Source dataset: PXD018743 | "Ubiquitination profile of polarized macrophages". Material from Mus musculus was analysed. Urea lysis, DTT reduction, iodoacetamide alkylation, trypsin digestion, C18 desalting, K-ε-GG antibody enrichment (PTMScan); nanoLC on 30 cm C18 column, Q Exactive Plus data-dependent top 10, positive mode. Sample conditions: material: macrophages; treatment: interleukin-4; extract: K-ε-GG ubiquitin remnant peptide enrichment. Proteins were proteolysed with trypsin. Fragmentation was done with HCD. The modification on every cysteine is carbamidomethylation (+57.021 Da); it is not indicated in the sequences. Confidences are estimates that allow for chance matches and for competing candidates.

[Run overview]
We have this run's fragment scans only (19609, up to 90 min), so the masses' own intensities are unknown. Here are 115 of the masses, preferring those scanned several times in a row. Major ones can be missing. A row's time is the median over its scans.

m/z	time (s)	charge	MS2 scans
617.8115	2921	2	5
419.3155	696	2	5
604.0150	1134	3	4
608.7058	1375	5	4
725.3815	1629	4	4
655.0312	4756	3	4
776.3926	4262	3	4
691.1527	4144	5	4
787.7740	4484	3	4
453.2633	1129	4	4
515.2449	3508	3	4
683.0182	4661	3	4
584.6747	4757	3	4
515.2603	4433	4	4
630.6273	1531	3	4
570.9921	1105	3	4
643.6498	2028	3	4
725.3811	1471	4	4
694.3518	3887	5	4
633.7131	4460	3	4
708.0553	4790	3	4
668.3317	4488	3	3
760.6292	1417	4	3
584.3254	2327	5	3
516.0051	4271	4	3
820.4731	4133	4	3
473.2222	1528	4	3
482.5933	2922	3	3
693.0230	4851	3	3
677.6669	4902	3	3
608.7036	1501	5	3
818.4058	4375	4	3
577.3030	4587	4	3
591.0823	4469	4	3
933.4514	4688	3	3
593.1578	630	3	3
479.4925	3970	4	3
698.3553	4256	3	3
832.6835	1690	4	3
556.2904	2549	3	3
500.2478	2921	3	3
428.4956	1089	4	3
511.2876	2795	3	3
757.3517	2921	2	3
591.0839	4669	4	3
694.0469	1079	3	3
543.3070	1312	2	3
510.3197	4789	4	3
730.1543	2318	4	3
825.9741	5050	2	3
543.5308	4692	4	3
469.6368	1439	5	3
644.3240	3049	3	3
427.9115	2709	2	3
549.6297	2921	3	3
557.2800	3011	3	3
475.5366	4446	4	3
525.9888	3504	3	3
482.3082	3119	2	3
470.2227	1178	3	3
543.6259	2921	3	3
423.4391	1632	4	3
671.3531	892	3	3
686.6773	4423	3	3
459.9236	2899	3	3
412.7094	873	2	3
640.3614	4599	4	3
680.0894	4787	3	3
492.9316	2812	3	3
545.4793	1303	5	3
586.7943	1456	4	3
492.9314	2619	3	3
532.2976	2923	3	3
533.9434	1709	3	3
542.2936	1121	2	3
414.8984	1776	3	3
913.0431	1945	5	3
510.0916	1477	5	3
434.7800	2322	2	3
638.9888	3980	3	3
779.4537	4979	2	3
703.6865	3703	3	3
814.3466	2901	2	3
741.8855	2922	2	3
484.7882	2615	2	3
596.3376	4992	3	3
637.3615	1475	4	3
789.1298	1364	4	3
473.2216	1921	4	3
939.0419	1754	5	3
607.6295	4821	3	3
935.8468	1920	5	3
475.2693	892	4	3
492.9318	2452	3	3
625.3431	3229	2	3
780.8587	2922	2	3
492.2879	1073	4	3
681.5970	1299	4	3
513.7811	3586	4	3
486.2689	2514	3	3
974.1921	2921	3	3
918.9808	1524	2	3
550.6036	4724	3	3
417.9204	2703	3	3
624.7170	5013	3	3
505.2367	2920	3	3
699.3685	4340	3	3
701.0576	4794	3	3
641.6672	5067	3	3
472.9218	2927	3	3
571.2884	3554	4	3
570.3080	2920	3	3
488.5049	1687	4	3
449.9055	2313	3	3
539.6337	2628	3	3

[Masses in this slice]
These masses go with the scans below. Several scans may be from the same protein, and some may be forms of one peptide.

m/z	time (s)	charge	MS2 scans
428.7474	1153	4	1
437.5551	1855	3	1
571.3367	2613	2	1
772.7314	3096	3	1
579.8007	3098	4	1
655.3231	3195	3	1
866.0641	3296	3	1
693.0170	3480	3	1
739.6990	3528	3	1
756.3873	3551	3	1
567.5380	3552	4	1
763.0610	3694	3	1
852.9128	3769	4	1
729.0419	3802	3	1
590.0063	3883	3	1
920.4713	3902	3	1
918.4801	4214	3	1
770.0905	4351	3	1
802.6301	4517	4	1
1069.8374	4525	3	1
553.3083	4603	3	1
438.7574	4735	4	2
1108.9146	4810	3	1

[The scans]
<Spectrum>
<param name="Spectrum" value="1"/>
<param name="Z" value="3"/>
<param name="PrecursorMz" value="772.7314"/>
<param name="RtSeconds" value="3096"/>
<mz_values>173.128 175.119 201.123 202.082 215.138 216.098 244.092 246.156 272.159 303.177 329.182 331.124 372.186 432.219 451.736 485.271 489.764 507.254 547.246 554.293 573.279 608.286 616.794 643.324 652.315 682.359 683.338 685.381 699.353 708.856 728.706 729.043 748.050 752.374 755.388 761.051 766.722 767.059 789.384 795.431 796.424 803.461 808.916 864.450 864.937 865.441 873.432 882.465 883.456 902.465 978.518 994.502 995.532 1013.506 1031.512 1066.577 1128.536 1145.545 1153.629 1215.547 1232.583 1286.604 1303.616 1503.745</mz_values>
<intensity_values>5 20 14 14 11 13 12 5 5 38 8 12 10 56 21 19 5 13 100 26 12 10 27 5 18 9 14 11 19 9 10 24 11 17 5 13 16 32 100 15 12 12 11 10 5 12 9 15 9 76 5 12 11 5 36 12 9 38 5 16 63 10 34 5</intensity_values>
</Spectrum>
What each peak is:
| m/z | ion |
|---|---|
| 173.128 | int. SL-CO |
| 175.119 | y1 |
| 201.123 | int. SL |
| 202.082 | int. SN |
| 216.098 | b2 |
| 244.092 | int. NE |
| 246.156 | y2 |
| 272.159 | int. SLA |
| 303.177 | y3 |
| 329.182 | b3 |
| 331.124 | int. SNE |
| 372.186 | int. K[+114.0429]E |
| 432.219 | y4 |
| 451.736 | y7^2 |
| 485.271 | int. LK[+114.0429]E |
| 507.254 | y8-H2O^2 |
| 547.246 | y5 |
| 554.293 | b4-NH3 |
| 573.279 | y9^2 |
| 608.286 | y10-NH3^2 |
| 616.794 | y10^2 |
| 652.315 | y11^2 |
| 683.338 | b5-NH3 |
| 699.353 | b12-NH3^2 |
| 708.856 | y12^2 |
| 752.374 | y13^2 |
| 766.722 | prec-H2O^3 |
| 767.059 | prec-NH3^3 |
| 789.384 | y6 |
| 795.431 | b6-H2O |
| 796.424 | b6-NH3 |
| 808.916 | y14^2 |
| 873.432 | y15^2 |
| 882.465 | b7-H2O |
| 883.456 | b7-NH3 |
| 902.465 | y7 |
| 994.502 | y16^2 |
| 1013.506 | y8-H2O |
| 1031.512 | y8 |
| 1066.577 | b9-H2O |
| 1128.536 | y9-NH3 |
| 1145.545 | y9 |
| 1153.629 | b10-H2O |
| 1215.547 | y10-NH3 |
| 1232.583 | y10 |
| 1286.604 | y11-NH3 |
| 1303.616 | y11 |
| 1503.745 | y13 |
Interpretation: QSLK[+114.0429]ELSLASNELK[+114.0429]DEGAR (strong, 90%)

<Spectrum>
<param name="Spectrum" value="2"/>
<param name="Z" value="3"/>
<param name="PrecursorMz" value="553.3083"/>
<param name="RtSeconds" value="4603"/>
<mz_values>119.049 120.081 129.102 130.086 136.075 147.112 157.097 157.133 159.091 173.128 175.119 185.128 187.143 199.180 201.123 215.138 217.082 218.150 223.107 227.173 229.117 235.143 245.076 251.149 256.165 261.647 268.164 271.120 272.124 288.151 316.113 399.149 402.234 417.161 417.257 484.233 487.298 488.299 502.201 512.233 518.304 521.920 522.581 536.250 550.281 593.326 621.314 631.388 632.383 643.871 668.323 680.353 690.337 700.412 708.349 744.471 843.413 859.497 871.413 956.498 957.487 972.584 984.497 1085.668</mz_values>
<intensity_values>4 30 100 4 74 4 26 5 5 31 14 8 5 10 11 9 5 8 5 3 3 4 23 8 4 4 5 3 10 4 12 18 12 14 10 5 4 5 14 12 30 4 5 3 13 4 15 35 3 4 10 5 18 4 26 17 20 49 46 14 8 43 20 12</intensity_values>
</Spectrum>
What each peak is:
| m/z | ion |
|---|---|
| 129.102 | a2 |
| 157.097 | b2 |
| 175.119 | y1 |
| 272.124 | b3 |
| 316.113 | int. DEA |
| 417.161 | int. DEAT |
| 417.257 | y2 |
| 518.304 | y3 |
| 631.388 | y4 |
| 668.323 | b7-H2O |
| 744.471 | y5 |
| 859.497 | y6 |
| 972.584 | y7 |
| 1085.668 | y8 |
Interpretation: GVDEATIIDILTK[+114.0429]R (very strong, 99%)

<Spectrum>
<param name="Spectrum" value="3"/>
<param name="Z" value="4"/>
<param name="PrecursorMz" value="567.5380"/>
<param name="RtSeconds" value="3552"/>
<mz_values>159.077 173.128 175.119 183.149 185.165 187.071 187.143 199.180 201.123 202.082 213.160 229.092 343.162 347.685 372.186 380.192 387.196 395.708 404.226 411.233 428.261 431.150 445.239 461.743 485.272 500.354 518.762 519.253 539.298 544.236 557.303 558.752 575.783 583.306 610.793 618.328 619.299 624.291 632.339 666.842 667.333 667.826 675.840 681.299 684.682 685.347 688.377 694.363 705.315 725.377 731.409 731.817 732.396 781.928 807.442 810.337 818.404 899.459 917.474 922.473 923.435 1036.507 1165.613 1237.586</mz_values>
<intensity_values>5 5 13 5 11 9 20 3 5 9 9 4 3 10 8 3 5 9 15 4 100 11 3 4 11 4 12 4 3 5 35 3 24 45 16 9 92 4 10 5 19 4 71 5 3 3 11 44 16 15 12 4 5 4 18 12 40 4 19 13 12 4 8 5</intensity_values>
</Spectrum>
What each peak is:
| m/z | ion |
|---|---|
| 159.077 | a2 |
| 173.128 | int. LS-CO |
| 175.119 | y1 |
| 185.165 | int. LV-CO |
| 187.071 | b2 |
| 201.123 | int. LS |
| 202.082 | int. SN |
| 213.160 | int. LV |
| 229.092 | int. NN |
| 343.162 | int. NDL |
| 347.685 | y6^2 |
| 372.186 | int. K[+114.0429]E |
| 380.192 | int. LHE |
| 395.708 | y7-NH3^2 |
| 404.226 | y7^2 |
| 411.233 | y4-NH3 |
| 428.261 | y4 |
| 431.150 | int. SNND |
| 461.743 | y8^2 |
| 485.272 | int. K[+114.0429]EL |
| 518.762 | y9^2 |
| 519.253 | int. FK[+114.0429]E |
| 539.298 | y5-H2O |
| 557.303 | y5 |
| 575.783 | y10^2 |
| 610.793 | y11-NH3^2 |
| 619.299 | y11^2 |
| 632.339 | int. FK[+114.0429]EL |
| 666.842 | y12-H2O^2 |
| 667.333 | y12-NH3^2 |
| 675.840 | y12^2 |
| 694.363 | y6 |
| 705.315 | b5 |
| 725.377 | y13^2 |
| 807.442 | y7 |
| 818.404 | b6 |
| 899.459 | b7-H2O |
| 917.474 | b7 |
| 922.473 | y8 |
| 1036.507 | y9 |
| 1237.586 | y11 |
Interpretation: ADFK[+114.0429]ELVLSNNDLHEPGVR (very strong, 99%)

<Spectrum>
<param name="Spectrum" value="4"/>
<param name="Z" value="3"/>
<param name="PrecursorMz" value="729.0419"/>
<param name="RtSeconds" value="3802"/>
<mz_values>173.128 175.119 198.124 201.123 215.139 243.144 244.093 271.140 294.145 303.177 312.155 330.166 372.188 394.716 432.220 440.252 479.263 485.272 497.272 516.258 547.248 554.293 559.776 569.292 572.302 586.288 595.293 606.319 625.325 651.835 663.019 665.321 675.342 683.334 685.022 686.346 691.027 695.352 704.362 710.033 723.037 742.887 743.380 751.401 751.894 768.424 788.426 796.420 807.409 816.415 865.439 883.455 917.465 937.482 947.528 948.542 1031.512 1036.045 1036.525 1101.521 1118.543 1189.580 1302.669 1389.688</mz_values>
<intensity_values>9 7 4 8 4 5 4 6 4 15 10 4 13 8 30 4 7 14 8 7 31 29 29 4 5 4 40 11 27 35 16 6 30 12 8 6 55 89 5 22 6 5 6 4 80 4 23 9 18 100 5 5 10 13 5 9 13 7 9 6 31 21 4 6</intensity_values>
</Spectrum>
Relative to scan 1, this peptide measures about 131.07 Da lighter. Recurring here: that scan's y1, y3, y4 and y5.
What each peak is:
| m/z | ion |
|---|---|
| 173.128 | int. SL-CO |
| 175.119 | y1 |
| 201.123 | int. SL |
| 244.093 | int. NE |
| 294.145 | b3-H2O |
| 303.177 | y3 |
| 312.155 | b3 |
| 330.166 | int. ELS |
| 372.188 | int. K[+114.0429]E |
| 394.716 | y7^2 |
| 432.220 | y4 |
| 485.272 | int. LK[+114.0429]E |
| 516.258 | y9^2 |
| 547.248 | y5 |
| 554.293 | b4 |
| 559.776 | y10^2 |
| 569.292 | b10-NH3^2 |
| 572.302 | int. SLK[+114.0429]E |
| 586.288 | y11-H2O^2 |
| 595.293 | y11^2 |
| 625.325 | y16^3 |
| 651.835 | y12^2 |
| 663.019 | y17^3 |
| 665.321 | b5-H2O |
| 675.342 | y6 |
| 683.334 | b5 |
| 686.346 | y13-H2O^2 |
| 695.352 | y13^2 |
| 723.037 | prec-H2O^3 |
| 742.887 | y14-H2O^2 |
| 743.380 | y14-NH3^2 |
| 751.894 | y14^2 |
| 768.424 | a6 |
| 788.426 | y7 |
| 796.420 | b6 |
| 807.409 | y15-H2O^2 |
| 816.415 | y15^2 |
| 865.439 | b7-H2O |
| 883.455 | b7 |
| 917.465 | y8 |
| 937.482 | y16^2 |
| 1031.512 | y9 |
| 1101.521 | y10-NH3 |
| 1118.543 | y10 |
| 1189.580 | y11 |
| 1302.669 | y12 |
| 1389.688 | y13 |
Interpretation: [-17.0265]-QSLK[+114.0429]ELSLASNELKDEGAR (very strong, 99%)

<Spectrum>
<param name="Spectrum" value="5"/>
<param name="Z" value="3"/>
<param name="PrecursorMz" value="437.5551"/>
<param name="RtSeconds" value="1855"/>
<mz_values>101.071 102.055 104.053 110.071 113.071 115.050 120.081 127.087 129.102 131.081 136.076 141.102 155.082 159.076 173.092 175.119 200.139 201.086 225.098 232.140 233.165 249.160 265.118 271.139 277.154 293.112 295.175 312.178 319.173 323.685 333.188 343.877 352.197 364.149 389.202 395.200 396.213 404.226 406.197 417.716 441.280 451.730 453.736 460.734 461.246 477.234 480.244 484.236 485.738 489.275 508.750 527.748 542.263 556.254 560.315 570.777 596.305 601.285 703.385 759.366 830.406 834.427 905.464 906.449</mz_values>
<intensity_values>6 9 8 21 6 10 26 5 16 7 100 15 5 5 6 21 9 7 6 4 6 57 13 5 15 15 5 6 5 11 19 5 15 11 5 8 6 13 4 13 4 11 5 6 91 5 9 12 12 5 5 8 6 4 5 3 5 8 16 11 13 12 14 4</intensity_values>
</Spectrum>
What each peak is:
| m/z | ion |
|---|---|
| 102.055 | imm E |
| 104.053 | imm M |
| 131.081 | int. GT-CO |
| 136.076 | imm Y |
| 159.076 | int. GT |
| 173.092 | int. EA-CO |
| 175.119 | y1 |
| 201.086 | int. EA |
| 249.160 | a2 |
| 265.118 | int. YE-CO |
| 277.154 | b2 |
| 293.112 | int. YE |
| 333.188 | y3 |
| 352.197 | y6^2 |
| 364.149 | int. YEA |
| 404.226 | y4 |
| 406.197 | b3 |
| 417.716 | y7^2 |
| 461.246 | y5 |
| 477.234 | b4 |
| 508.750 | y9-H2O^2 |
| 703.385 | y6 |
| 834.427 | y7 |
| 905.464 | y8 |
Interpretation: LYEAMK[+114.0429]GAGTR (very strong, 99%)

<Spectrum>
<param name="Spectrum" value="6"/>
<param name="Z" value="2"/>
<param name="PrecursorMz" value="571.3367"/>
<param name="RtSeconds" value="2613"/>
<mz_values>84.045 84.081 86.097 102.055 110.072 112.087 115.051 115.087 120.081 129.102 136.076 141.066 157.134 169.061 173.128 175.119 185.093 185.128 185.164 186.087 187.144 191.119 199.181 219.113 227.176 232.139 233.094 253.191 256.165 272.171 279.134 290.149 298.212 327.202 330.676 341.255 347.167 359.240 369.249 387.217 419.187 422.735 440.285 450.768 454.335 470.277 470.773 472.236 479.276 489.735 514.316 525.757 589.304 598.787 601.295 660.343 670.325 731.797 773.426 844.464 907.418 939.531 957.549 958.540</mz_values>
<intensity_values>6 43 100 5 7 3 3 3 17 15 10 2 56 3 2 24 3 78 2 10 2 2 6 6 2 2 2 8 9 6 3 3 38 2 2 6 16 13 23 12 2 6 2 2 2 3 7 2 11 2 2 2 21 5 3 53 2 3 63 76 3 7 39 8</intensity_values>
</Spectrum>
What each peak is:
| m/z | ion |
|---|---|
| 86.097 | imm L/I |
| 112.087 | imm R-NH3 |
| 157.134 | a2 |
| 175.119 | y1 |
| 185.128 | b2 |
| 199.181 | int. LL-CO |
| 227.176 | int. LL |
| 256.165 | int. ALA |
| 290.149 | y2 |
| 298.212 | b3 |
| 330.676 | y5^2 |
| 341.255 | a4 |
| 347.167 | y3 |
| 369.249 | b4 |
| 387.217 | y6^2 |
| 422.735 | y7^2 |
| 479.276 | y8^2 |
| 589.304 | y4 |
| 660.343 | y5 |
| 773.426 | y6 |
| 844.464 | y7 |
| 939.531 | y8-H2O |
| 957.549 | y8 |
Interpretation: ALLALAK[+114.0429]GDR (very strong, 99%)

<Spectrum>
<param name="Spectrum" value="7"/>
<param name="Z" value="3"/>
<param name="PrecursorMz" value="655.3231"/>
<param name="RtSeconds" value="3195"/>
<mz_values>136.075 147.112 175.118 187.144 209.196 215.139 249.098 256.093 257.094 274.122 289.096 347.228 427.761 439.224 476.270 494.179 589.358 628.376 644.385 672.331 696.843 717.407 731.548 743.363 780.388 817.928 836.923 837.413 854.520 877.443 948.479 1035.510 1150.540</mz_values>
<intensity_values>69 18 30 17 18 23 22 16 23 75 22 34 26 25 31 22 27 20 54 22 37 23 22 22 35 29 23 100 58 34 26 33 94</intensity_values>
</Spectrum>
What each peak is:
| m/z | ion |
|---|---|
| 147.112 | y1 |
| 274.122 | b2 |
| 289.096 | int. CQ |
| 347.228 | y3 |
| 439.224 | y7^2 |
| 476.270 | y4 |
| 589.358 | y5 |
| 696.843 | y11^2 |
| 717.407 | y6 |
| 836.923 | y14-H2O^2 |
| 837.413 | y14-NH3^2 |
| 877.443 | y7 |
| 948.479 | y8 |
| 1035.510 | y9 |
| 1150.540 | y10 |
Interpretation: LCQGLK[+114.0429]DSACQLESLK (very strong, 99%)

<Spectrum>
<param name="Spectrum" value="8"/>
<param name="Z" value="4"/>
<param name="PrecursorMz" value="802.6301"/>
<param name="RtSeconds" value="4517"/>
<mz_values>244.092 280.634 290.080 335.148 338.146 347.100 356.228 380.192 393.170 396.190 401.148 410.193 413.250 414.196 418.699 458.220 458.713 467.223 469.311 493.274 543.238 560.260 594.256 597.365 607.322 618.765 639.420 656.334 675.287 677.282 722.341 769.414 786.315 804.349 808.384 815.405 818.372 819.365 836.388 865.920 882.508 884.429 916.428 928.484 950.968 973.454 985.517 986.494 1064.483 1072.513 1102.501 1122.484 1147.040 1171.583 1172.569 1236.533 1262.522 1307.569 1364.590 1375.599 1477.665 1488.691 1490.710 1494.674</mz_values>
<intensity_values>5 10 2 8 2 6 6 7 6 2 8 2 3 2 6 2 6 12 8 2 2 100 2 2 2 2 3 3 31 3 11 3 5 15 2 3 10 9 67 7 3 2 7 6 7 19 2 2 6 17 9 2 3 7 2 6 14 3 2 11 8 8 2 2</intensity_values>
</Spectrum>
What each peak is:
| m/z | ion |
|---|---|
| 244.092 | int. QD |
| 280.634 | y4^2 |
| 290.080 | int. CE |
| 335.148 | y2 |
| 338.146 | y5^2 |
| 347.100 | int. CEG |
| 356.228 | int. LK[+114.0429] |
| 380.192 | b3 |
| 393.170 | y6-H2O^2 |
| 401.148 | int. PMGD |
| 413.250 | int. GLK[+114.0429] |
| 414.196 | int. GLQD |
| 418.699 | b7^2 |
| 458.220 | b8-H2O^2 |
| 458.713 | y7^2 |
| 467.223 | b8^2 |
| 469.311 | int. LK[+114.0429]L |
| 493.274 | b4 |
| 543.238 | y4-NH3 |
| 560.260 | y4 |
| 607.322 | b5 |
| 618.765 | b11^2 |
| 675.287 | y5 |
| 722.341 | b6 |
| 786.315 | y6-NH3 |
| 818.372 | b7-H2O |
| 819.365 | b7-NH3 |
| 836.388 | b7 |
| 865.920 | y13^2 |
| 916.428 | y7 |
| 950.968 | y15^2 |
| 973.454 | y8 |
| 986.494 | y16^2 |
| 1064.483 | b9 |
| 1072.513 | y18^2 |
| 1102.501 | y9 |
| 1236.533 | b11 |
| 1262.522 | y10 |
| 1307.569 | b12 |
| 1364.590 | b13 |
| 1375.599 | y11 |
| 1477.665 | b14 |
| 1488.691 | y12 |
Interpretation: ELHLNDNPMGDAGLK[+114.0429]LLCEGLQDPQCR (very strong, 99%)

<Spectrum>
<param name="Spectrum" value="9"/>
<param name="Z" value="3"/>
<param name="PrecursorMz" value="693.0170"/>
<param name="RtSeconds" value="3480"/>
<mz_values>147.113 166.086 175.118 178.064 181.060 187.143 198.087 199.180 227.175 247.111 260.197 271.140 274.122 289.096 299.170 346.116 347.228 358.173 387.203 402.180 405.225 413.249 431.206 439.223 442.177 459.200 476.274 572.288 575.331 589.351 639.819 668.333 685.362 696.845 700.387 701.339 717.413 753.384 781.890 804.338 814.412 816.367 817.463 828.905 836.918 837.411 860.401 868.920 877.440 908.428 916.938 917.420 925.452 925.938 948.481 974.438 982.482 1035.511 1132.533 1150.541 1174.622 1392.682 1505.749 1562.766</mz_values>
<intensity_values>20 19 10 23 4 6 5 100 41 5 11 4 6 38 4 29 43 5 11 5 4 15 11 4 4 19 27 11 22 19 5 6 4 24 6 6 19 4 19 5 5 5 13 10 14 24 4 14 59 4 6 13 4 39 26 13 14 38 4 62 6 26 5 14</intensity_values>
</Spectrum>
Relative to scan 7, this peptide measures about 113.08 Da heavier. The peaks in common include scan 7's y5, y6, y7, y7^2, y8, y9, y10 and y11^2. Shifted by that mass: scan 7's b2 to 387.203 (b3 here).
What each peak is:
| m/z | ion |
|---|---|
| 147.113 | y1 |
| 199.180 | a2 |
| 227.175 | b2 |
| 260.197 | y2 |
| 274.122 | int. LC |
| 289.096 | int. CQ |
| 299.170 | int. QGL |
| 346.116 | int. CQG |
| 347.228 | y3 |
| 358.173 | int. K[+114.0429]D |
| 387.203 | b3 |
| 402.180 | int. LCQ |
| 413.249 | int. GLK[+114.0429] |
| 439.223 | y7^2 |
| 459.200 | int. LCQG |
| 476.274 | y4 |
| 572.288 | b5 |
| 589.351 | y5 |
| 668.333 | b6-NH3 |
| 685.362 | b6 |
| 696.845 | y11^2 |
| 700.387 | y6-NH3 |
| 717.413 | y6 |
| 753.384 | y12^2 |
| 781.890 | y13^2 |
| 836.918 | y14-H2O^2 |
| 837.411 | y14-NH3^2 |
| 877.440 | y7 |
| 916.938 | y15-H2O^2 |
| 917.420 | y15-NH3^2 |
| 925.938 | y15^2 |
| 948.481 | y8 |
| 982.482 | y16^2 |
| 1035.511 | y9 |
| 1132.533 | y10-H2O |
| 1150.541 | y10 |
| 1392.682 | y11 |
| 1505.749 | y12 |
| 1562.766 | y13 |
Interpretation: ILCQGLK[+114.0429]DSACQLESLK (very strong, 99%)

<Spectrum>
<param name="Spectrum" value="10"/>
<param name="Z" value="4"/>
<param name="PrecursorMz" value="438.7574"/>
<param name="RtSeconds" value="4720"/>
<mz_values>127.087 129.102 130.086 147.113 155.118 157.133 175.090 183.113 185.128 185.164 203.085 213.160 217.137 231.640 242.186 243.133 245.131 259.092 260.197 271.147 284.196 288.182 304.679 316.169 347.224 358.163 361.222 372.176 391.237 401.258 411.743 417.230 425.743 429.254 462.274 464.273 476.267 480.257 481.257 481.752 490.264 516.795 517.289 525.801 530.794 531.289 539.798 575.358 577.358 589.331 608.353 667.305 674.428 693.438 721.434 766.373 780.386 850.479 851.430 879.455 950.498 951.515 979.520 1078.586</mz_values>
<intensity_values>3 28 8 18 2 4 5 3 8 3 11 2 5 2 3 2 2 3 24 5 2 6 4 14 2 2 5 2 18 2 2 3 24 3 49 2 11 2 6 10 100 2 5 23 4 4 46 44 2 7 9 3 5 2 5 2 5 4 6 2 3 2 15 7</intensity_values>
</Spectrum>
What each peak is:
| m/z | ion |
|---|---|
| 129.102 | y1-H2O |
| 130.086 | y1-NH3 |
| 147.113 | y1 |
| 157.133 | int. AL-CO |
| 175.090 | int. AM-CO |
| 183.113 | b2-NH3 |
| 185.128 | int. AL |
| 185.164 | int. VL-CO |
| 203.085 | int. AM |
| 213.160 | int. VL |
| 217.137 | int. ML-CO |
| 231.640 | y4^2 |
| 242.186 | y2-H2O |
| 243.133 | int. LE |
| 245.131 | int. ML |
| 259.092 | int. EE |
| 260.197 | y2 |
| 284.196 | int. VLA |
| 288.182 | y5^2 |
| 304.679 | b6^2 |
| 316.169 | int. LAM |
| 358.163 | int. EEV |
| 361.222 | b7^2 |
| 372.176 | int. LEE |
| 391.237 | y3 |
| 417.230 | b8-NH3^2 |
| 425.743 | b8^2 |
| 429.254 | int. LAML |
| 462.274 | y4 |
| 481.257 | b9-H2O^2 |
| 481.752 | b9-NH3^2 |
| 490.264 | b9^2 |
| 530.794 | b10-H2O^2 |
| 531.289 | b10-NH3^2 |
| 539.798 | b10^2 |
| 575.358 | y5 |
| 589.331 | b11^2 |
| 608.353 | b6 |
| 674.428 | y6 |
| 693.438 | a7 |
| 721.434 | b7 |
| 850.479 | b8 |
| 979.520 | b9 |
| 1078.586 | b10 |
Interpretation: KALTGHLEEVVLAMLK (very strong, 99%)

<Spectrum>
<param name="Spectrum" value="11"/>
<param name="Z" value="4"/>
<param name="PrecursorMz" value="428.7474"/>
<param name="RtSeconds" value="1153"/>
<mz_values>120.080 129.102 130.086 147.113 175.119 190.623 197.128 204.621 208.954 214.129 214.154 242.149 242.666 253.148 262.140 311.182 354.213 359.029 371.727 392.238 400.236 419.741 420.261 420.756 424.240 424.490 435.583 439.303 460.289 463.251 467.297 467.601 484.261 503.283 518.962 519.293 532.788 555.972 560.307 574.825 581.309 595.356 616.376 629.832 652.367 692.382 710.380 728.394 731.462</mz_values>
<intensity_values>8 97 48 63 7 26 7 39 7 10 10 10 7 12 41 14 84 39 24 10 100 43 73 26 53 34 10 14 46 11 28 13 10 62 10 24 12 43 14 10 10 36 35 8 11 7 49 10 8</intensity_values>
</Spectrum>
What each peak is: nothing assigned
Interpretation: not identified

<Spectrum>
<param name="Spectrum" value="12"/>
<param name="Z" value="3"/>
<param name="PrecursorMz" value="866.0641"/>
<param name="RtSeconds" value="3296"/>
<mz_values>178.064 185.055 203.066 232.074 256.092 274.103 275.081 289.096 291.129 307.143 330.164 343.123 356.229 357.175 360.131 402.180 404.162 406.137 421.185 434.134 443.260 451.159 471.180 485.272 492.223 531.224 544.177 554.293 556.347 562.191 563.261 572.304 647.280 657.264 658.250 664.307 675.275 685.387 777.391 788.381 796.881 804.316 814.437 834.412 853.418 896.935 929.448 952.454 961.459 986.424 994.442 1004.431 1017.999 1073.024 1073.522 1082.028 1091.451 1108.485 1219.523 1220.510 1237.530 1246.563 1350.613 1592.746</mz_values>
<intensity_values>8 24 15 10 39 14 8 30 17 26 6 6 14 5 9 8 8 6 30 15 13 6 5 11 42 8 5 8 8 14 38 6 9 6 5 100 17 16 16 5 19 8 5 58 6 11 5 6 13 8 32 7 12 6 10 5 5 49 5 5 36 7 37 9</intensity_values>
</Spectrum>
What each peak is:
| m/z | ion |
|---|---|
| 185.055 | b2-H2O |
| 203.066 | b2 |
| 232.074 | int. AC |
| 256.092 | b3-H2O |
| 274.103 | b3 |
| 275.081 | int. NC |
| 289.096 | int. CQ |
| 307.143 | y2 |
| 330.164 | int. LES |
| 356.229 | int. LK[+114.0429] |
| 357.175 | int. LEN |
| 360.131 | int. ACQ |
| 402.180 | int. CQL |
| 404.162 | y3-NH3 |
| 406.137 | a4 |
| 421.185 | y3 |
| 434.134 | b4 |
| 443.260 | int. SLK[+114.0429] |
| 485.272 | int. K[+114.0429]LE |
| 492.223 | y4 |
| 531.224 | int. CQLE |
| 544.177 | b5-H2O |
| 556.347 | int. SLK[+114.0429]L |
| 562.191 | b5 |
| 563.261 | y5 |
| 572.304 | int. ESLK[+114.0429] |
| 647.280 | y6-NH3 |
| 657.264 | b6-H2O |
| 658.250 | b6-NH3 |
| 664.307 | y6 |
| 675.275 | b6 |
| 777.391 | y7 |
| 796.881 | y13^2 |
| 804.316 | b7 |
| 834.412 | y8 |
| 853.418 | y14^2 |
| 896.935 | y15^2 |
| 952.454 | y16-H2O^2 |
| 961.459 | y16^2 |
| 986.424 | b9-H2O |
| 994.442 | y9 |
| 1004.431 | b9 |
| 1017.999 | y17^2 |
| 1073.024 | y18-H2O^2 |
| 1073.522 | y18-NH3^2 |
| 1082.028 | y18^2 |
| 1091.451 | y10-NH3 |
| 1108.485 | y10 |
| 1219.523 | y11-H2O |
| 1220.510 | y11-NH3 |
| 1237.530 | y11 |
| 1246.563 | b10 |
| 1350.613 | y12 |
| 1592.746 | y13 |
Interpretation: DSACQLESLK[+114.0429]LENCGITAANCK (very strong, 99%)

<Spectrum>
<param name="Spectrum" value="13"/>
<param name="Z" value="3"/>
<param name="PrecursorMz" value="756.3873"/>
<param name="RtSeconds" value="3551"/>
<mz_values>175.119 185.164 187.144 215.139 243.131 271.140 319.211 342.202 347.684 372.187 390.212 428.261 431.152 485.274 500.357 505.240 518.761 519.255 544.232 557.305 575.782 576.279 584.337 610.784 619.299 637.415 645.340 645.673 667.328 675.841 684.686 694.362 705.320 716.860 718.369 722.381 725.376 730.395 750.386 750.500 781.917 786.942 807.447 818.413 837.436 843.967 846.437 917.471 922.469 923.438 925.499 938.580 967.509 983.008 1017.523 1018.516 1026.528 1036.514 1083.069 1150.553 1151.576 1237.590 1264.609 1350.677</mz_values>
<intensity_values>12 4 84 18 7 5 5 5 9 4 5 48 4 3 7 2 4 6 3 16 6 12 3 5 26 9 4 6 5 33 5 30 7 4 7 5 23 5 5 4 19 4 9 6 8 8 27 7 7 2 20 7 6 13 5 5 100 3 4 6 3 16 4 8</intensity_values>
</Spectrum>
The same neutral mass as scan 3, in a different charge state and at about the same time. Recurring here: that scan's y8, y9, y9^2, y10^2, y11, y11^2, y12^2 and y13^2.
What each peak is:
| m/z | ion |
|---|---|
| 175.119 | y1 |
| 342.202 | int. ELV |
| 347.684 | y6^2 |
| 372.187 | int. K[+114.0429]E |
| 390.212 | int. FK[+114.0429] |
| 428.261 | y4 |
| 431.152 | int. SNND |
| 485.274 | int. K[+114.0429]EL |
| 505.240 | int. DFK[+114.0429] |
| 518.761 | y9^2 |
| 519.255 | int. FK[+114.0429]E |
| 557.305 | y5 |
| 575.782 | y10^2 |
| 576.279 | b4 |
| 584.337 | int. K[+114.0429]ELV |
| 610.784 | y11-NH3^2 |
| 619.299 | y11^2 |
| 645.340 | y16^3 |
| 645.673 | y16^3 M+1 |
| 667.328 | y12-NH3^2 |
| 675.841 | y12^2 |
| 694.362 | y6 |
| 705.320 | b5 |
| 716.860 | y13-NH3^2 |
| 725.376 | y13^2 |
| 750.386 | prec-H2O^3 |
| 781.917 | y14^2 |
| 807.447 | y7 |
| 837.436 | y15-H2O^2 |
| 846.437 | y15^2 |
| 917.471 | b7 |
| 922.469 | y8 |
| 967.509 | y16^2 |
| 1036.514 | y9 |
| 1150.553 | y10 |
| 1237.590 | y11 |
| 1350.677 | y12 |
Interpretation: ADFK[+114.0429]ELVLSNNDLHEPGVR (very strong, 99%)

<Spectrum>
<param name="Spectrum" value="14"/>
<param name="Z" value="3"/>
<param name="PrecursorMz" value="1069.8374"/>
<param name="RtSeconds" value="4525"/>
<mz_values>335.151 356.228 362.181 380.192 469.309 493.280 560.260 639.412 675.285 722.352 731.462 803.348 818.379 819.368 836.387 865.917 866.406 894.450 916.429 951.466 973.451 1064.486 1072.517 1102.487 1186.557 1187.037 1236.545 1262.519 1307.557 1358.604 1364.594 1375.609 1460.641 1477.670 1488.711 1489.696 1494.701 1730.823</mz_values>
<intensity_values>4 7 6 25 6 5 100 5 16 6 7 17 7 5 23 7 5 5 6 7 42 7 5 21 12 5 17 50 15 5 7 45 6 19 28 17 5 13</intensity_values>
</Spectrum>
The same neutral mass as scan 8, in a different charge state and at about the same time. Recurring here: that scan's y7, y8, y9, y10, y11, y12, y13^2 and y18^2.
What each peak is:
| m/z | ion |
|---|---|
| 335.151 | y2 |
| 356.228 | int. LK[+114.0429] |
| 362.181 | b3-H2O |
| 380.192 | b3 |
| 469.309 | int. LK[+114.0429]L |
| 493.280 | b4 |
| 560.260 | y4 |
| 675.285 | y5 |
| 722.352 | b6 |
| 803.348 | y6 |
| 818.379 | b7-H2O |
| 819.368 | b7-NH3 |
| 836.387 | b7 |
| 865.917 | y13^2 |
| 916.429 | y7 |
| 973.451 | y8 |
| 1064.486 | b9 |
| 1072.517 | y18^2 |
| 1102.487 | y9 |
| 1186.557 | y20^2 |
| 1236.545 | b11 |
| 1262.519 | y10 |
| 1307.557 | b12 |
| 1364.594 | b13 |
| 1375.609 | y11 |
| 1460.641 | b14-NH3 |
| 1477.670 | b14 |
| 1488.711 | y12 |
| 1730.823 | y13 |
Interpretation: ELHLNDNPMGDAGLK[+114.0429]LLCEGLQDPQCR (very strong, 99%)

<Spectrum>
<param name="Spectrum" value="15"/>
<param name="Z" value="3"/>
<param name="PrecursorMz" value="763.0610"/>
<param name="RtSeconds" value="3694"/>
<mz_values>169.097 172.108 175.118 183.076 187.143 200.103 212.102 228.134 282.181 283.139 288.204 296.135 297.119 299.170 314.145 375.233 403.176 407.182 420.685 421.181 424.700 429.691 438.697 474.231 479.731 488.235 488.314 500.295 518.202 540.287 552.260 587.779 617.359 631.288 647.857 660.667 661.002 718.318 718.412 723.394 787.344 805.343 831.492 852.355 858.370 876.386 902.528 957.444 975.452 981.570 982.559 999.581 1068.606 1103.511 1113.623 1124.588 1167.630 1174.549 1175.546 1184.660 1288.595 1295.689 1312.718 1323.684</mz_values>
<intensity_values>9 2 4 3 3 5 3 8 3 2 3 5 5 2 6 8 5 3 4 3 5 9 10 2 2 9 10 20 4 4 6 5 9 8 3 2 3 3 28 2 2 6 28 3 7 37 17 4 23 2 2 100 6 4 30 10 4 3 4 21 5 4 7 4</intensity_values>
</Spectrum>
What each peak is:
| m/z | ion |
|---|---|
| 169.097 | int. PA |
| 172.108 | int. QA-CO |
| 175.118 | y1 |
| 200.103 | int. QA |
| 212.102 | int. NP |
| 228.134 | int. VQ |
| 282.181 | int. PAL |
| 283.139 | int. ANP |
| 288.204 | y2 |
| 299.170 | int. AVQ |
| 314.145 | int. QAN |
| 375.233 | y3 |
| 403.176 | b2 |
| 429.691 | b7-H2O^2 |
| 438.697 | b7^2 |
| 488.235 | b8^2 |
| 488.314 | y4 |
| 500.295 | y9^2 |
| 518.202 | b3 |
| 552.260 | b9^2 |
| 587.779 | b10^2 |
| 617.359 | y5 |
| 631.288 | b4 |
| 647.857 | y12-H2O^2 |
| 718.318 | b5 |
| 718.412 | y6 |
| 787.344 | b6-H2O |
| 805.343 | b6 |
| 831.492 | y7 |
| 858.370 | b7-H2O |
| 876.386 | b7 |
| 902.528 | y8 |
| 957.444 | b8-H2O |
| 975.452 | b8 |
| 981.570 | y9-H2O |
| 982.559 | y9-NH3 |
| 999.581 | y9 |
| 1103.511 | b9 |
| 1113.623 | y10 |
| 1167.630 | y11-NH3 |
| 1174.549 | b10 |
| 1175.546 | b10 M+1 |
| 1184.660 | y11 |
| 1288.595 | b11 |
| 1295.689 | y12-NH3 |
| 1312.718 | y12 |
Interpretation: CK[+114.0429]DISSAVQANPALTELSLR (very strong, 99%)

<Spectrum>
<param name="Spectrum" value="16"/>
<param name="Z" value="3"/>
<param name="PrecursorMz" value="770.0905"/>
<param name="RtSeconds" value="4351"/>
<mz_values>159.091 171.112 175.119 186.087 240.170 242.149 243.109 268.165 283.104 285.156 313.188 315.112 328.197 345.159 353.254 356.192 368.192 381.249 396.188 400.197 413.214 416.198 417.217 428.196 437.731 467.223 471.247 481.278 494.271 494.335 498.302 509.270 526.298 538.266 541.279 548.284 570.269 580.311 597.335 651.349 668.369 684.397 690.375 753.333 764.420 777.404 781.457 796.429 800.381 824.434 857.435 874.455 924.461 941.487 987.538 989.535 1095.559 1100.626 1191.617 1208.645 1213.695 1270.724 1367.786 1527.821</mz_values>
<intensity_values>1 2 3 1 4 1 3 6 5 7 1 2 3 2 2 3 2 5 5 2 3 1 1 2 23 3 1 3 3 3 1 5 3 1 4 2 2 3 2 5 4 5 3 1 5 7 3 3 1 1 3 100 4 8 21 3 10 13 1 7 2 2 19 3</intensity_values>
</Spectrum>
What each peak is:
| m/z | ion |
|---|---|
| 171.112 | b2 |
| 175.119 | y1 |
| 186.087 | int. NA |
| 242.149 | int. AGI |
| 243.109 | int. GNA |
| 268.165 | int. PGL |
| 285.156 | b3 |
| 313.188 | int. AGIA |
| 315.112 | int. CPG |
| 328.197 | a4 |
| 345.159 | int. ALC |
| 356.192 | b4 |
| 381.249 | int. PGLL |
| 396.188 | b5-NH3 |
| 413.214 | b5 |
| 416.198 | int. AALC |
| 428.196 | int. LCPG |
| 437.731 | y6^2 |
| 494.271 | y7^2 |
| 494.335 | int. PGLLL |
| 498.302 | a6 |
| 509.270 | b6-NH3 |
| 526.298 | b6 |
| 580.311 | b7-NH3 |
| 597.335 | b7 |
| 651.349 | b8-NH3 |
| 668.369 | b8 |
| 684.397 | y11^2 |
| 690.375 | y4 |
| 777.404 | y5 |
| 781.457 | b9 |
| 857.435 | y6-NH3 |
| 874.455 | y6 |
| 924.461 | b10-NH3 |
| 941.487 | b10 |
| 987.538 | y7 |
| 1095.559 | b12 |
| 1100.626 | y8 |
| 1191.617 | b13-NH3 |
| 1208.645 | b13 |
| 1270.724 | y10 |
| 1367.786 | y11 |
| 1527.821 | y12 |
Interpretation: LGNAGIAALCPGLLLPSCK[+114.0429]LR (very strong, 99%)

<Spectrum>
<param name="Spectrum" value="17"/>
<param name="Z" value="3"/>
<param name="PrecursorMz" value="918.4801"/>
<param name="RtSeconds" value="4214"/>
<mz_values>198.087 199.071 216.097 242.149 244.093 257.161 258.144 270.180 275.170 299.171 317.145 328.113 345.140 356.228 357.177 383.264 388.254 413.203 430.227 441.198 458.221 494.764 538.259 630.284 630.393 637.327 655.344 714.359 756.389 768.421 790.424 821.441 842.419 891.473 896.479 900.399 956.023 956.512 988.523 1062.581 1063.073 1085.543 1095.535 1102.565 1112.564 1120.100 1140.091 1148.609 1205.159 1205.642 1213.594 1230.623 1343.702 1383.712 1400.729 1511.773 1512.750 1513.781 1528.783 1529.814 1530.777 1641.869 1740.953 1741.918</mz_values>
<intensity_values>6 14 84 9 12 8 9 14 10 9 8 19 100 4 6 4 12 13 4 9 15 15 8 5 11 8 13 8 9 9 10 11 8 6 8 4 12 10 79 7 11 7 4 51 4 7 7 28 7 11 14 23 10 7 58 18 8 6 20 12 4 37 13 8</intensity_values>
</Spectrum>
What each peak is:
| m/z | ion |
|---|---|
| 198.087 | b2-H2O |
| 199.071 | b2-NH3 |
| 216.097 | b2 |
| 242.149 | int. LQ |
| 244.093 | int. NE |
| 257.161 | y2-H2O |
| 258.144 | y2-NH3 |
| 270.180 | int. VGL |
| 275.170 | y2 |
| 299.171 | int. LQG |
| 317.145 | a3 |
| 328.113 | b3-NH3 |
| 345.140 | b3 |
| 356.228 | int. K[+114.0429]I |
| 357.177 | int. NEL |
| 383.264 | int. GLVL |
| 388.254 | y3 |
| 430.227 | a4 |
| 441.198 | b4-NH3 |
| 458.221 | b4 |
| 494.764 | y7^2 |
| 630.393 | y4 |
| 714.359 | int. PTCK[+114.0429]I |
| 756.389 | y12-NH3^2 |
| 790.424 | y5 |
| 821.441 | y13^2 |
| 842.419 | int. PTCK[+114.0429]IQ |
| 891.473 | y6 |
| 900.399 | b10 |
| 956.023 | y16^2 |
| 988.523 | y7 |
| 1062.581 | y19^2 |
| 1063.073 | y19^2 M+1 |
| 1085.543 | y8-NH3 |
| 1095.535 | b12-NH3 |
| 1102.565 | y8 |
| 1112.564 | b12 |
| 1120.100 | y20^2 |
| 1140.091 | y21-NH3^2 |
| 1148.609 | y21^2 |
| 1205.159 | y22^2 |
| 1213.594 | y9-NH3 |
| 1230.623 | y9 |
| 1343.702 | y10 |
| 1383.712 | y11-NH3 |
| 1400.729 | y11 |
| 1511.773 | y12-NH3 |
| 1528.783 | y12 |
| 1641.869 | y13 |
| 1740.953 | y14 |
Interpretation: TNELGDGGVGLVLQGLQNPTCK[+114.0429]IQK (very strong, 99%)

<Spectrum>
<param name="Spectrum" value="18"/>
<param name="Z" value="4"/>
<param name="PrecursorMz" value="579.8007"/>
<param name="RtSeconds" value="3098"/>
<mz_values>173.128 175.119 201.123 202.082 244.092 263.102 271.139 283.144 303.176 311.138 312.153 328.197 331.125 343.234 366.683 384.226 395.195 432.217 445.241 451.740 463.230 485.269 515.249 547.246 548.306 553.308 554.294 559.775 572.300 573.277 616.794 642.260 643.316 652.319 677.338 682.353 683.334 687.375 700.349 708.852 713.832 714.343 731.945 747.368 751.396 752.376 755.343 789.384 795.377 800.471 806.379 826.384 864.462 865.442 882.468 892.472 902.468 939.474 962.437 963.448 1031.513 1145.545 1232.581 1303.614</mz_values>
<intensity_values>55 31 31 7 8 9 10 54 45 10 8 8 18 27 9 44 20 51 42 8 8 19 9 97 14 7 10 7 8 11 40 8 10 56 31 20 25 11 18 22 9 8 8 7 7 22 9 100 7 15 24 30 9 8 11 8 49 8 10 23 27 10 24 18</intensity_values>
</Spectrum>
Same neutral mass as scan 1, at another charge and at about the same time. Shared peaks include scan 1's y9, y9^2, y10, y10^2, y11, y11^2, y12^2 and y13^2.
What each peak is:
| m/z | ion |
|---|---|
| 173.128 | int. SL-CO |
| 175.119 | y1 |
| 201.123 | int. SL |
| 202.082 | int. SN |
| 244.092 | int. NE |
| 303.176 | y3 |
| 312.153 | b3-NH3 |
| 331.125 | int. SNE |
| 395.195 | y6^2 |
| 432.217 | y4 |
| 451.740 | y7^2 |
| 485.269 | int. LK[+114.0429]E |
| 547.246 | y5 |
| 553.308 | b4-H2O |
| 554.294 | b4-NH3 |
| 572.300 | int. SLK[+114.0429]E |
| 573.277 | y9^2 |
| 616.794 | y10^2 |
| 643.316 | y11-H2O^2 |
| 652.319 | y11^2 |
| 682.353 | b5-H2O |
| 683.334 | b5-NH3 |
| 700.349 | b5 |
| 708.852 | y12^2 |
| 752.376 | y13^2 |
| 789.384 | y6 |
| 882.468 | b7-H2O |
| 902.468 | y7 |
| 1031.513 | y8 |
| 1145.545 | y9 |
| 1232.581 | y10 |
| 1303.614 | y11 |
Interpretation: QSLK[+114.0429]ELSLASNELK[+114.0429]DEGAR (strong, 90%)

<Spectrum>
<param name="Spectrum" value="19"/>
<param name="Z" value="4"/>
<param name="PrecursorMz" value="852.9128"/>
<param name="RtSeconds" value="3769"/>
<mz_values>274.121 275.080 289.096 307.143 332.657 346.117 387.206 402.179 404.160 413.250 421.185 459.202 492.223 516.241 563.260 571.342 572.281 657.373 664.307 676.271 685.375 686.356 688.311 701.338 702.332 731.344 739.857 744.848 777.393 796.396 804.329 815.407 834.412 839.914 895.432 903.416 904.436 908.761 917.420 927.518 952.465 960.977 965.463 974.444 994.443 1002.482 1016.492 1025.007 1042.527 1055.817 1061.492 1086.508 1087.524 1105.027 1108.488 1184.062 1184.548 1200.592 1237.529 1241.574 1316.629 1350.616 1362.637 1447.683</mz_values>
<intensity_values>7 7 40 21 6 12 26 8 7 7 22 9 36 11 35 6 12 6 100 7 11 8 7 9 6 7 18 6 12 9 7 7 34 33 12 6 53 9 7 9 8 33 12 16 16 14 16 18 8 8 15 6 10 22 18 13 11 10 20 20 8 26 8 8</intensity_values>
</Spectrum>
Relative to scan 12, this peptide measures about 812.45 Da heavier. Shared peaks include scan 12's y5, y6, y7, y8, y9, y10, y11 and y12.
What each peak is:
| m/z | ion |
|---|---|
| 274.121 | int. LC |
| 275.080 | int. NC |
| 289.096 | int. CQ |
| 307.143 | y2 |
| 332.657 | y6^2 |
| 346.117 | int. CQG |
| 387.206 | b3 |
| 402.179 | int. LCQ |
| 404.160 | y3-NH3 |
| 413.250 | int. GLK[+114.0429] |
| 421.185 | y3 |
| 459.202 | int. LCQG |
| 492.223 | y4 |
| 516.241 | int. K[+114.0429]DSA |
| 563.260 | y5 |
| 572.281 | b5 |
| 657.373 | a6 |
| 664.307 | y6 |
| 685.375 | b6 |
| 731.344 | y13-NH3^2 |
| 739.857 | y13^2 |
| 744.848 | b12^2 |
| 777.393 | y7 |
| 796.396 | y14^2 |
| 834.412 | y8 |
| 839.914 | y15^2 |
| 895.432 | y16-H2O^2 |
| 904.436 | y16^2 |
| 908.761 | y23^3 |
| 952.465 | y17-NH3^2 |
| 960.977 | y17^2 |
| 965.463 | y25^3 |
| 994.443 | y9 |
| 1016.492 | y18-NH3^2 |
| 1025.007 | y18^2 |
| 1042.527 | b8 |
| 1061.492 | y27^3 |
| 1105.027 | y19^2 |
| 1108.488 | y10 |
| 1184.062 | y21^2 |
| 1200.592 | b10 |
| 1237.529 | y11 |
| 1241.574 | y22^2 |
| 1316.629 | b22^2 |
| 1350.616 | y12 |
| 1362.637 | y23^2 |
| 1447.683 | y25^2 |
Interpretation: ILCQGLK[+114.0429]DSACQLESLKLENCGITAANCK (very strong, 99%)

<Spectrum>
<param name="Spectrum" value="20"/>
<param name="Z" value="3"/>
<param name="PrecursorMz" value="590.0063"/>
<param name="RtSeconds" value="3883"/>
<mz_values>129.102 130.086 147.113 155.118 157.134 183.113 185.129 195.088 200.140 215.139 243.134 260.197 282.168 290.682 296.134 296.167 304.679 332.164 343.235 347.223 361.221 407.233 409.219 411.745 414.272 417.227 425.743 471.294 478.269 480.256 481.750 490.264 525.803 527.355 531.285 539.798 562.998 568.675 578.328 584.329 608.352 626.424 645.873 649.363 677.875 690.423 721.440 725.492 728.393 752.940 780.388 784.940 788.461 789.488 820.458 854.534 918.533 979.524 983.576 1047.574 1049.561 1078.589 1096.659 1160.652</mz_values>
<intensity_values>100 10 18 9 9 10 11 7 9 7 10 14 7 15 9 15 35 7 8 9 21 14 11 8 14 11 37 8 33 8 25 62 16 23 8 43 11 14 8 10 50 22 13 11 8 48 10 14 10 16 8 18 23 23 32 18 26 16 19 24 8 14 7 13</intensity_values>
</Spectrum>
Against scan 10, the neutral mass is about 16.00 Da heavier. Shared peaks include that scan's b7^2, b8^2, b9, b9^2, b10, b10^2, y1 and y2. Shifted by that mass: scan 10's y3 to 407.233, y4 to 478.269, y6 to 690.423.
What each peak is:
| m/z | ion |
|---|---|
| 129.102 | y1-H2O |
| 130.086 | y1-NH3 |
| 147.113 | y1 |
| 157.134 | int. AL-CO |
| 183.113 | b2-NH3 |
| 185.129 | int. AL |
| 195.088 | int. GH |
| 200.140 | b2 |
| 215.139 | int. LT |
| 243.134 | int. LE |
| 260.197 | y2 |
| 296.134 | int. TGH |
| 296.167 | b6-NH3^2 |
| 304.679 | b6^2 |
| 332.164 | int. LAM[+15.9949] |
| 343.235 | y3-CH4SO |
| 361.221 | b7^2 |
| 407.233 | y3 |
| 409.219 | int. LTGH |
| 414.272 | b4 |
| 417.227 | b8-NH3^2 |
| 425.743 | b8^2 |
| 471.294 | b5 |
| 478.269 | y4 |
| 481.750 | b9-NH3^2 |
| 490.264 | b9^2 |
| 527.355 | y5-CH4SO |
| 531.285 | b10-NH3^2 |
| 539.798 | b10^2 |
| 568.675 | prec-CH4SO^3 |
| 584.329 | prec-NH3^3 |
| 608.352 | b6 |
| 626.424 | y6-CH4SO |
| 645.873 | b12^2 |
| 649.363 | y11^2 |
| 677.875 | y12^2 |
| 690.423 | y6 |
| 721.440 | b7 |
| 725.492 | y7-CH4SO |
| 728.393 | y13^2 |
| 752.940 | y14-CH4SO^2 |
| 784.940 | y14^2 |
| 788.461 | y15-CH4SO^2 |
| 789.488 | y7 |
| 820.458 | y15^2 |
| 854.534 | y8-CH4SO |
| 918.533 | y8 |
| 979.524 | b9 |
| 983.576 | y9-CH4SO |
| 1047.574 | y9 |
| 1078.589 | b10 |
| 1096.659 | y10-CH4SO |
| 1160.652 | y10 |
Interpretation: KALTGHLEEVVLAM[+15.9949]LK (very strong, 99%)

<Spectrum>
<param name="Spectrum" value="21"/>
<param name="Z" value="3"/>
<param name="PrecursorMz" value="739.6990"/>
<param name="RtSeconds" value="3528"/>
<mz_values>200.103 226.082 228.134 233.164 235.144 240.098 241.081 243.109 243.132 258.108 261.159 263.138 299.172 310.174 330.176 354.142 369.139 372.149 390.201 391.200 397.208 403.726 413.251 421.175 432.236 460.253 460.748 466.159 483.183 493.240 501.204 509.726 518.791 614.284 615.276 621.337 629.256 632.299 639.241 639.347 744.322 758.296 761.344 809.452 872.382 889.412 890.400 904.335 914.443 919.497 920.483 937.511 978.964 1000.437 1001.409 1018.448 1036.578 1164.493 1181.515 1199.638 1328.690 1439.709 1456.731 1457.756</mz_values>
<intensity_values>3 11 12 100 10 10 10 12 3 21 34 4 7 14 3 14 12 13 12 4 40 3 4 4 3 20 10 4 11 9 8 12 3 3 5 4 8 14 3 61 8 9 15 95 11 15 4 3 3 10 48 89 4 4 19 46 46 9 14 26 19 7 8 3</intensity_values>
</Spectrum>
What each peak is:
| m/z | ion |
|---|---|
| 200.103 | int. QA |
| 228.134 | int. VQ |
| 233.164 | a2 |
| 235.144 | int. YV-CO |
| 240.098 | int. QE-H2O |
| 243.109 | int. NQ |
| 243.132 | int. LE |
| 258.108 | int. QE |
| 261.159 | b2 |
| 263.138 | int. YV |
| 299.172 | int. VQA |
| 310.174 | y2 |
| 330.176 | int. K[+114.0429]S |
| 354.142 | int. ENQ-H2O |
| 372.149 | int. ENQ |
| 390.201 | b3 |
| 391.200 | int. YVQ |
| 397.208 | y3 |
| 413.251 | int. AVK[+114.0429] |
| 460.253 | y7-H2O^2 |
| 460.748 | y7-NH3^2 |
| 493.240 | int. K[+114.0429]SY |
| 518.791 | y8^2 |
| 614.284 | b5-H2O |
| 615.276 | b5-NH3 |
| 621.337 | y4-H2O |
| 632.299 | b5 |
| 639.347 | y4 |
| 744.322 | b6-NH3 |
| 761.344 | b6 |
| 809.452 | y6 |
| 872.382 | b7-NH3 |
| 889.412 | b7 |
| 914.443 | y14^2 |
| 919.497 | y7-H2O |
| 920.483 | y7-NH3 |
| 937.511 | y7 |
| 978.964 | y15^2 |
| 1000.437 | b8-H2O |
| 1001.409 | b8-NH3 |
| 1018.448 | b8 |
| 1036.578 | y8 |
| 1164.493 | b9-NH3 |
| 1181.515 | b9 |
| 1199.638 | y9 |
| 1328.690 | y10 |
| 1439.709 | y11-NH3 |
| 1456.731 | y11 |
Interpretation: FLENQEQEYVQAVK[+114.0429]SYK (very strong, 99%)

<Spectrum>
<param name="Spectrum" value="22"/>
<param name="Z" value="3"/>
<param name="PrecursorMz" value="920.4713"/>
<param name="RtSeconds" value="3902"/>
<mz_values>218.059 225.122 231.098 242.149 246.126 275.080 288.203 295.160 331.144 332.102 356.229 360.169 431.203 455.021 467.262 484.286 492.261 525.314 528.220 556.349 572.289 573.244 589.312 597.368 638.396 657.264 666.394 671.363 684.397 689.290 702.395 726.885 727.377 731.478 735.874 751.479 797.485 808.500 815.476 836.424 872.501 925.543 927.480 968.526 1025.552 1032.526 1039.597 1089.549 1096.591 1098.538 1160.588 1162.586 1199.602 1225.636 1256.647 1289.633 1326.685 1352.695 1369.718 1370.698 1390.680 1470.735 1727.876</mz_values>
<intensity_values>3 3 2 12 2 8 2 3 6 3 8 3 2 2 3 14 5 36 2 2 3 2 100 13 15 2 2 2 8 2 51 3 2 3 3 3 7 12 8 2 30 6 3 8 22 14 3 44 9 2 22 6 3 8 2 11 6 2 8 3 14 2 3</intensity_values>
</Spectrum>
What each peak is:
| m/z | ion |
|---|---|
| 218.059 | int. CG |
| 225.122 | b2-NH3 |
| 231.098 | int. TE |
| 242.149 | b2 |
| 275.080 | int. NC |
| 288.203 | y2 |
| 295.160 | y5^2 |
| 331.144 | int. CGL |
| 332.102 | int. NCG |
| 356.229 | int. K[+114.0429]L |
| 467.262 | b3-NH3 |
| 484.286 | b3 |
| 492.261 | y4 |
| 525.314 | y5-CH4SO |
| 572.289 | y5-NH3 |
| 589.312 | y5 |
| 597.368 | b4 |
| 638.396 | y6-CH4SO |
| 666.394 | b5-H2O |
| 684.397 | b5 |
| 702.395 | y6 |
| 726.885 | b12-H2O^2 |
| 727.377 | b12-NH3^2 |
| 751.479 | y7-CH4SO |
| 797.485 | b6 |
| 808.500 | y8-CH4SO |
| 815.476 | y7 |
| 872.501 | y8 |
| 925.543 | b7 |
| 968.526 | y9-CH4SO |
| 1025.552 | y10-CH4SO |
| 1032.526 | y9 |
| 1039.597 | b8 |
| 1089.549 | y10 |
| 1096.591 | y11-CH4SO |
| 1160.588 | y11 |
| 1199.602 | b9 |
| 1225.636 | y12-CH4SO |
| 1256.647 | b10 |
| 1289.633 | y12 |
| 1326.685 | y13-CH4SO |
| 1352.695 | b11-NH3 |
| 1369.718 | b11 |
| 1390.680 | y13 |
| 1727.876 | b15 |
Interpretation: IQK[+114.0429]LSLQNCGLTEAGCGILPGM[+15.9949]LR (very strong, 99%)

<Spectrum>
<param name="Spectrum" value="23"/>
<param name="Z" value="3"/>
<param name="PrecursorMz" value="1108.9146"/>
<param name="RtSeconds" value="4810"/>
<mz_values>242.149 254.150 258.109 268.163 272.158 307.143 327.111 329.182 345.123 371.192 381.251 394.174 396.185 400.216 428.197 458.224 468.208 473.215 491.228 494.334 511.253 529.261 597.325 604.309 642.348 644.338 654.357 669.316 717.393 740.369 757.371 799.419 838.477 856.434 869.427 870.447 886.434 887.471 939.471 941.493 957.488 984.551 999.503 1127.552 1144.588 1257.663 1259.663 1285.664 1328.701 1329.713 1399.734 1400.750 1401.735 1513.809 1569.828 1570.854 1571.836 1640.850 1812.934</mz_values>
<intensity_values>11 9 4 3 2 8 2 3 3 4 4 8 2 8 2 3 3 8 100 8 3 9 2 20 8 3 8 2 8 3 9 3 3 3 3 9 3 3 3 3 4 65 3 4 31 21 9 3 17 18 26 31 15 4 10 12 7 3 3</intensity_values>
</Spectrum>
What each peak is:
| m/z | ion |
|---|---|
| 242.149 | int. LQ |
| 254.150 | b3-H2O |
| 258.109 | int. QE |
| 268.163 | int. PGL |
| 272.158 | b3 |
| 307.143 | y2 |
| 327.111 | int. PSC-H2O |
| 329.182 | int. SLQ |
| 345.123 | int. PSC |
| 371.192 | int. LQE |
| 381.251 | int. PGLL |
| 394.174 | y3 |
| 400.216 | b4 |
| 428.197 | int. LCPG |
| 458.224 | int. SLQE |
| 473.215 | y4-H2O |
| 491.228 | y4 |
| 494.334 | int. PGLLL |
| 511.253 | b5-H2O |
| 529.261 | b5 |
| 604.309 | y5 |
| 642.348 | b6 |
| 717.393 | y6 |
| 757.371 | b7 |
| 869.427 | b16-H2O^2 |
| 870.447 | b8 |
| 939.471 | b9-H2O |
| 957.488 | b9 |
| 984.551 | y9 |
| 1127.552 | y10-NH3 |
| 1144.588 | y10 |
| 1257.663 | y11 |
| 1328.701 | y12 |
| 1329.713 | y12 M+1 |
| 1399.734 | y13 |
| 1400.750 | y13 M+1 |
| 1569.828 | y15 |
Interpretation: ASLQELDLSSNK[+114.0429]LGNAGIAALCPGLLLPSCK (very strong, 99%)

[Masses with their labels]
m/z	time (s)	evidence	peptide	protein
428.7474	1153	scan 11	not assigned	-
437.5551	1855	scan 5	LYEAMK[+114.0429]GAGTR	Anxa1
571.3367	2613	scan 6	ALLALAK[+114.0429]GDR	Anxa1
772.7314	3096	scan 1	QSLK[+114.0429]ELSLASNELK[+114.0429]DEGAR	Rnh1
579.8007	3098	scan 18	QSLK[+114.0429]ELSLASNELK[+114.0429]DEGAR	Rnh1
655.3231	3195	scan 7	LCQGLK[+114.0429]DSACQLESLK	Rnh1
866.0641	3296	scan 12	DSACQLESLK[+114.0429]LENCGITAANCK	Rnh1
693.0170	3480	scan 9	ILCQGLK[+114.0429]DSACQLESLK	Rnh1
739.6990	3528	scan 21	FLENQEQEYVQAVK[+114.0429]SYK	Anxa1
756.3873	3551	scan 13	ADFK[+114.0429]ELVLSNNDLHEPGVR	Rnh1
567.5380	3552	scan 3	ADFK[+114.0429]ELVLSNNDLHEPGVR	Rnh1
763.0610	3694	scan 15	CK[+114.0429]DISSAVQANPALTELSLR	Rnh1
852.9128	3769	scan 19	ILCQGLK[+114.0429]DSACQLESLKLENCGITAANCK	Rnh1
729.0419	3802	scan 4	[-17.0265]-QSLK[+114.0429]ELSLASNELKDEGAR	Rnh1
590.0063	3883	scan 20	KALTGHLEEVVLAM[+15.9949]LK	Anxa1
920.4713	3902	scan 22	IQK[+114.0429]LSLQNCGLTEAGCGILPGM[+15.9949]LR	Rnh1
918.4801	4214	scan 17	TNELGDGGVGLVLQGLQNPTCK[+114.0429]IQK	Rnh1
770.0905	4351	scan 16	LGNAGIAALCPGLLLPSCK[+114.0429]LR	Rnh1
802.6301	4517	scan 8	ELHLNDNPMGDAGLK[+114.0429]LLCEGLQDPQCR	Rnh1
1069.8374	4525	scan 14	ELHLNDNPMGDAGLK[+114.0429]LLCEGLQDPQCR	Rnh1
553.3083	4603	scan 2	GVDEATIIDILTK[+114.0429]R	Anxa1
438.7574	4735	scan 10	KALTGHLEEVVLAMLK	Anxa1
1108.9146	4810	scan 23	ASLQELDLSSNK[+114.0429]LGNAGIAALCPGLLLPSCK	Rnh1

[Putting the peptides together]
- Scans 1, 3, 4, 7, 8, 9, 12, 13, 14, 15, 16, 17, 18, 19, 22 and 23: 12 peptides of Ribonuclease inhibitor (Rnh1, Q91VI7). These scans cover residues 40-105, 112-138, 165-212, 222-254 and 279-297 of its 456 residues.
- Scans 2, 5, 6, 10, 20 and 21: 5 peptides of Annexin A1 (Anxa1, P10107). These scans cover residues 13-29, 59-72, 98-113, 179-188 and 282-292 of its 346 residues.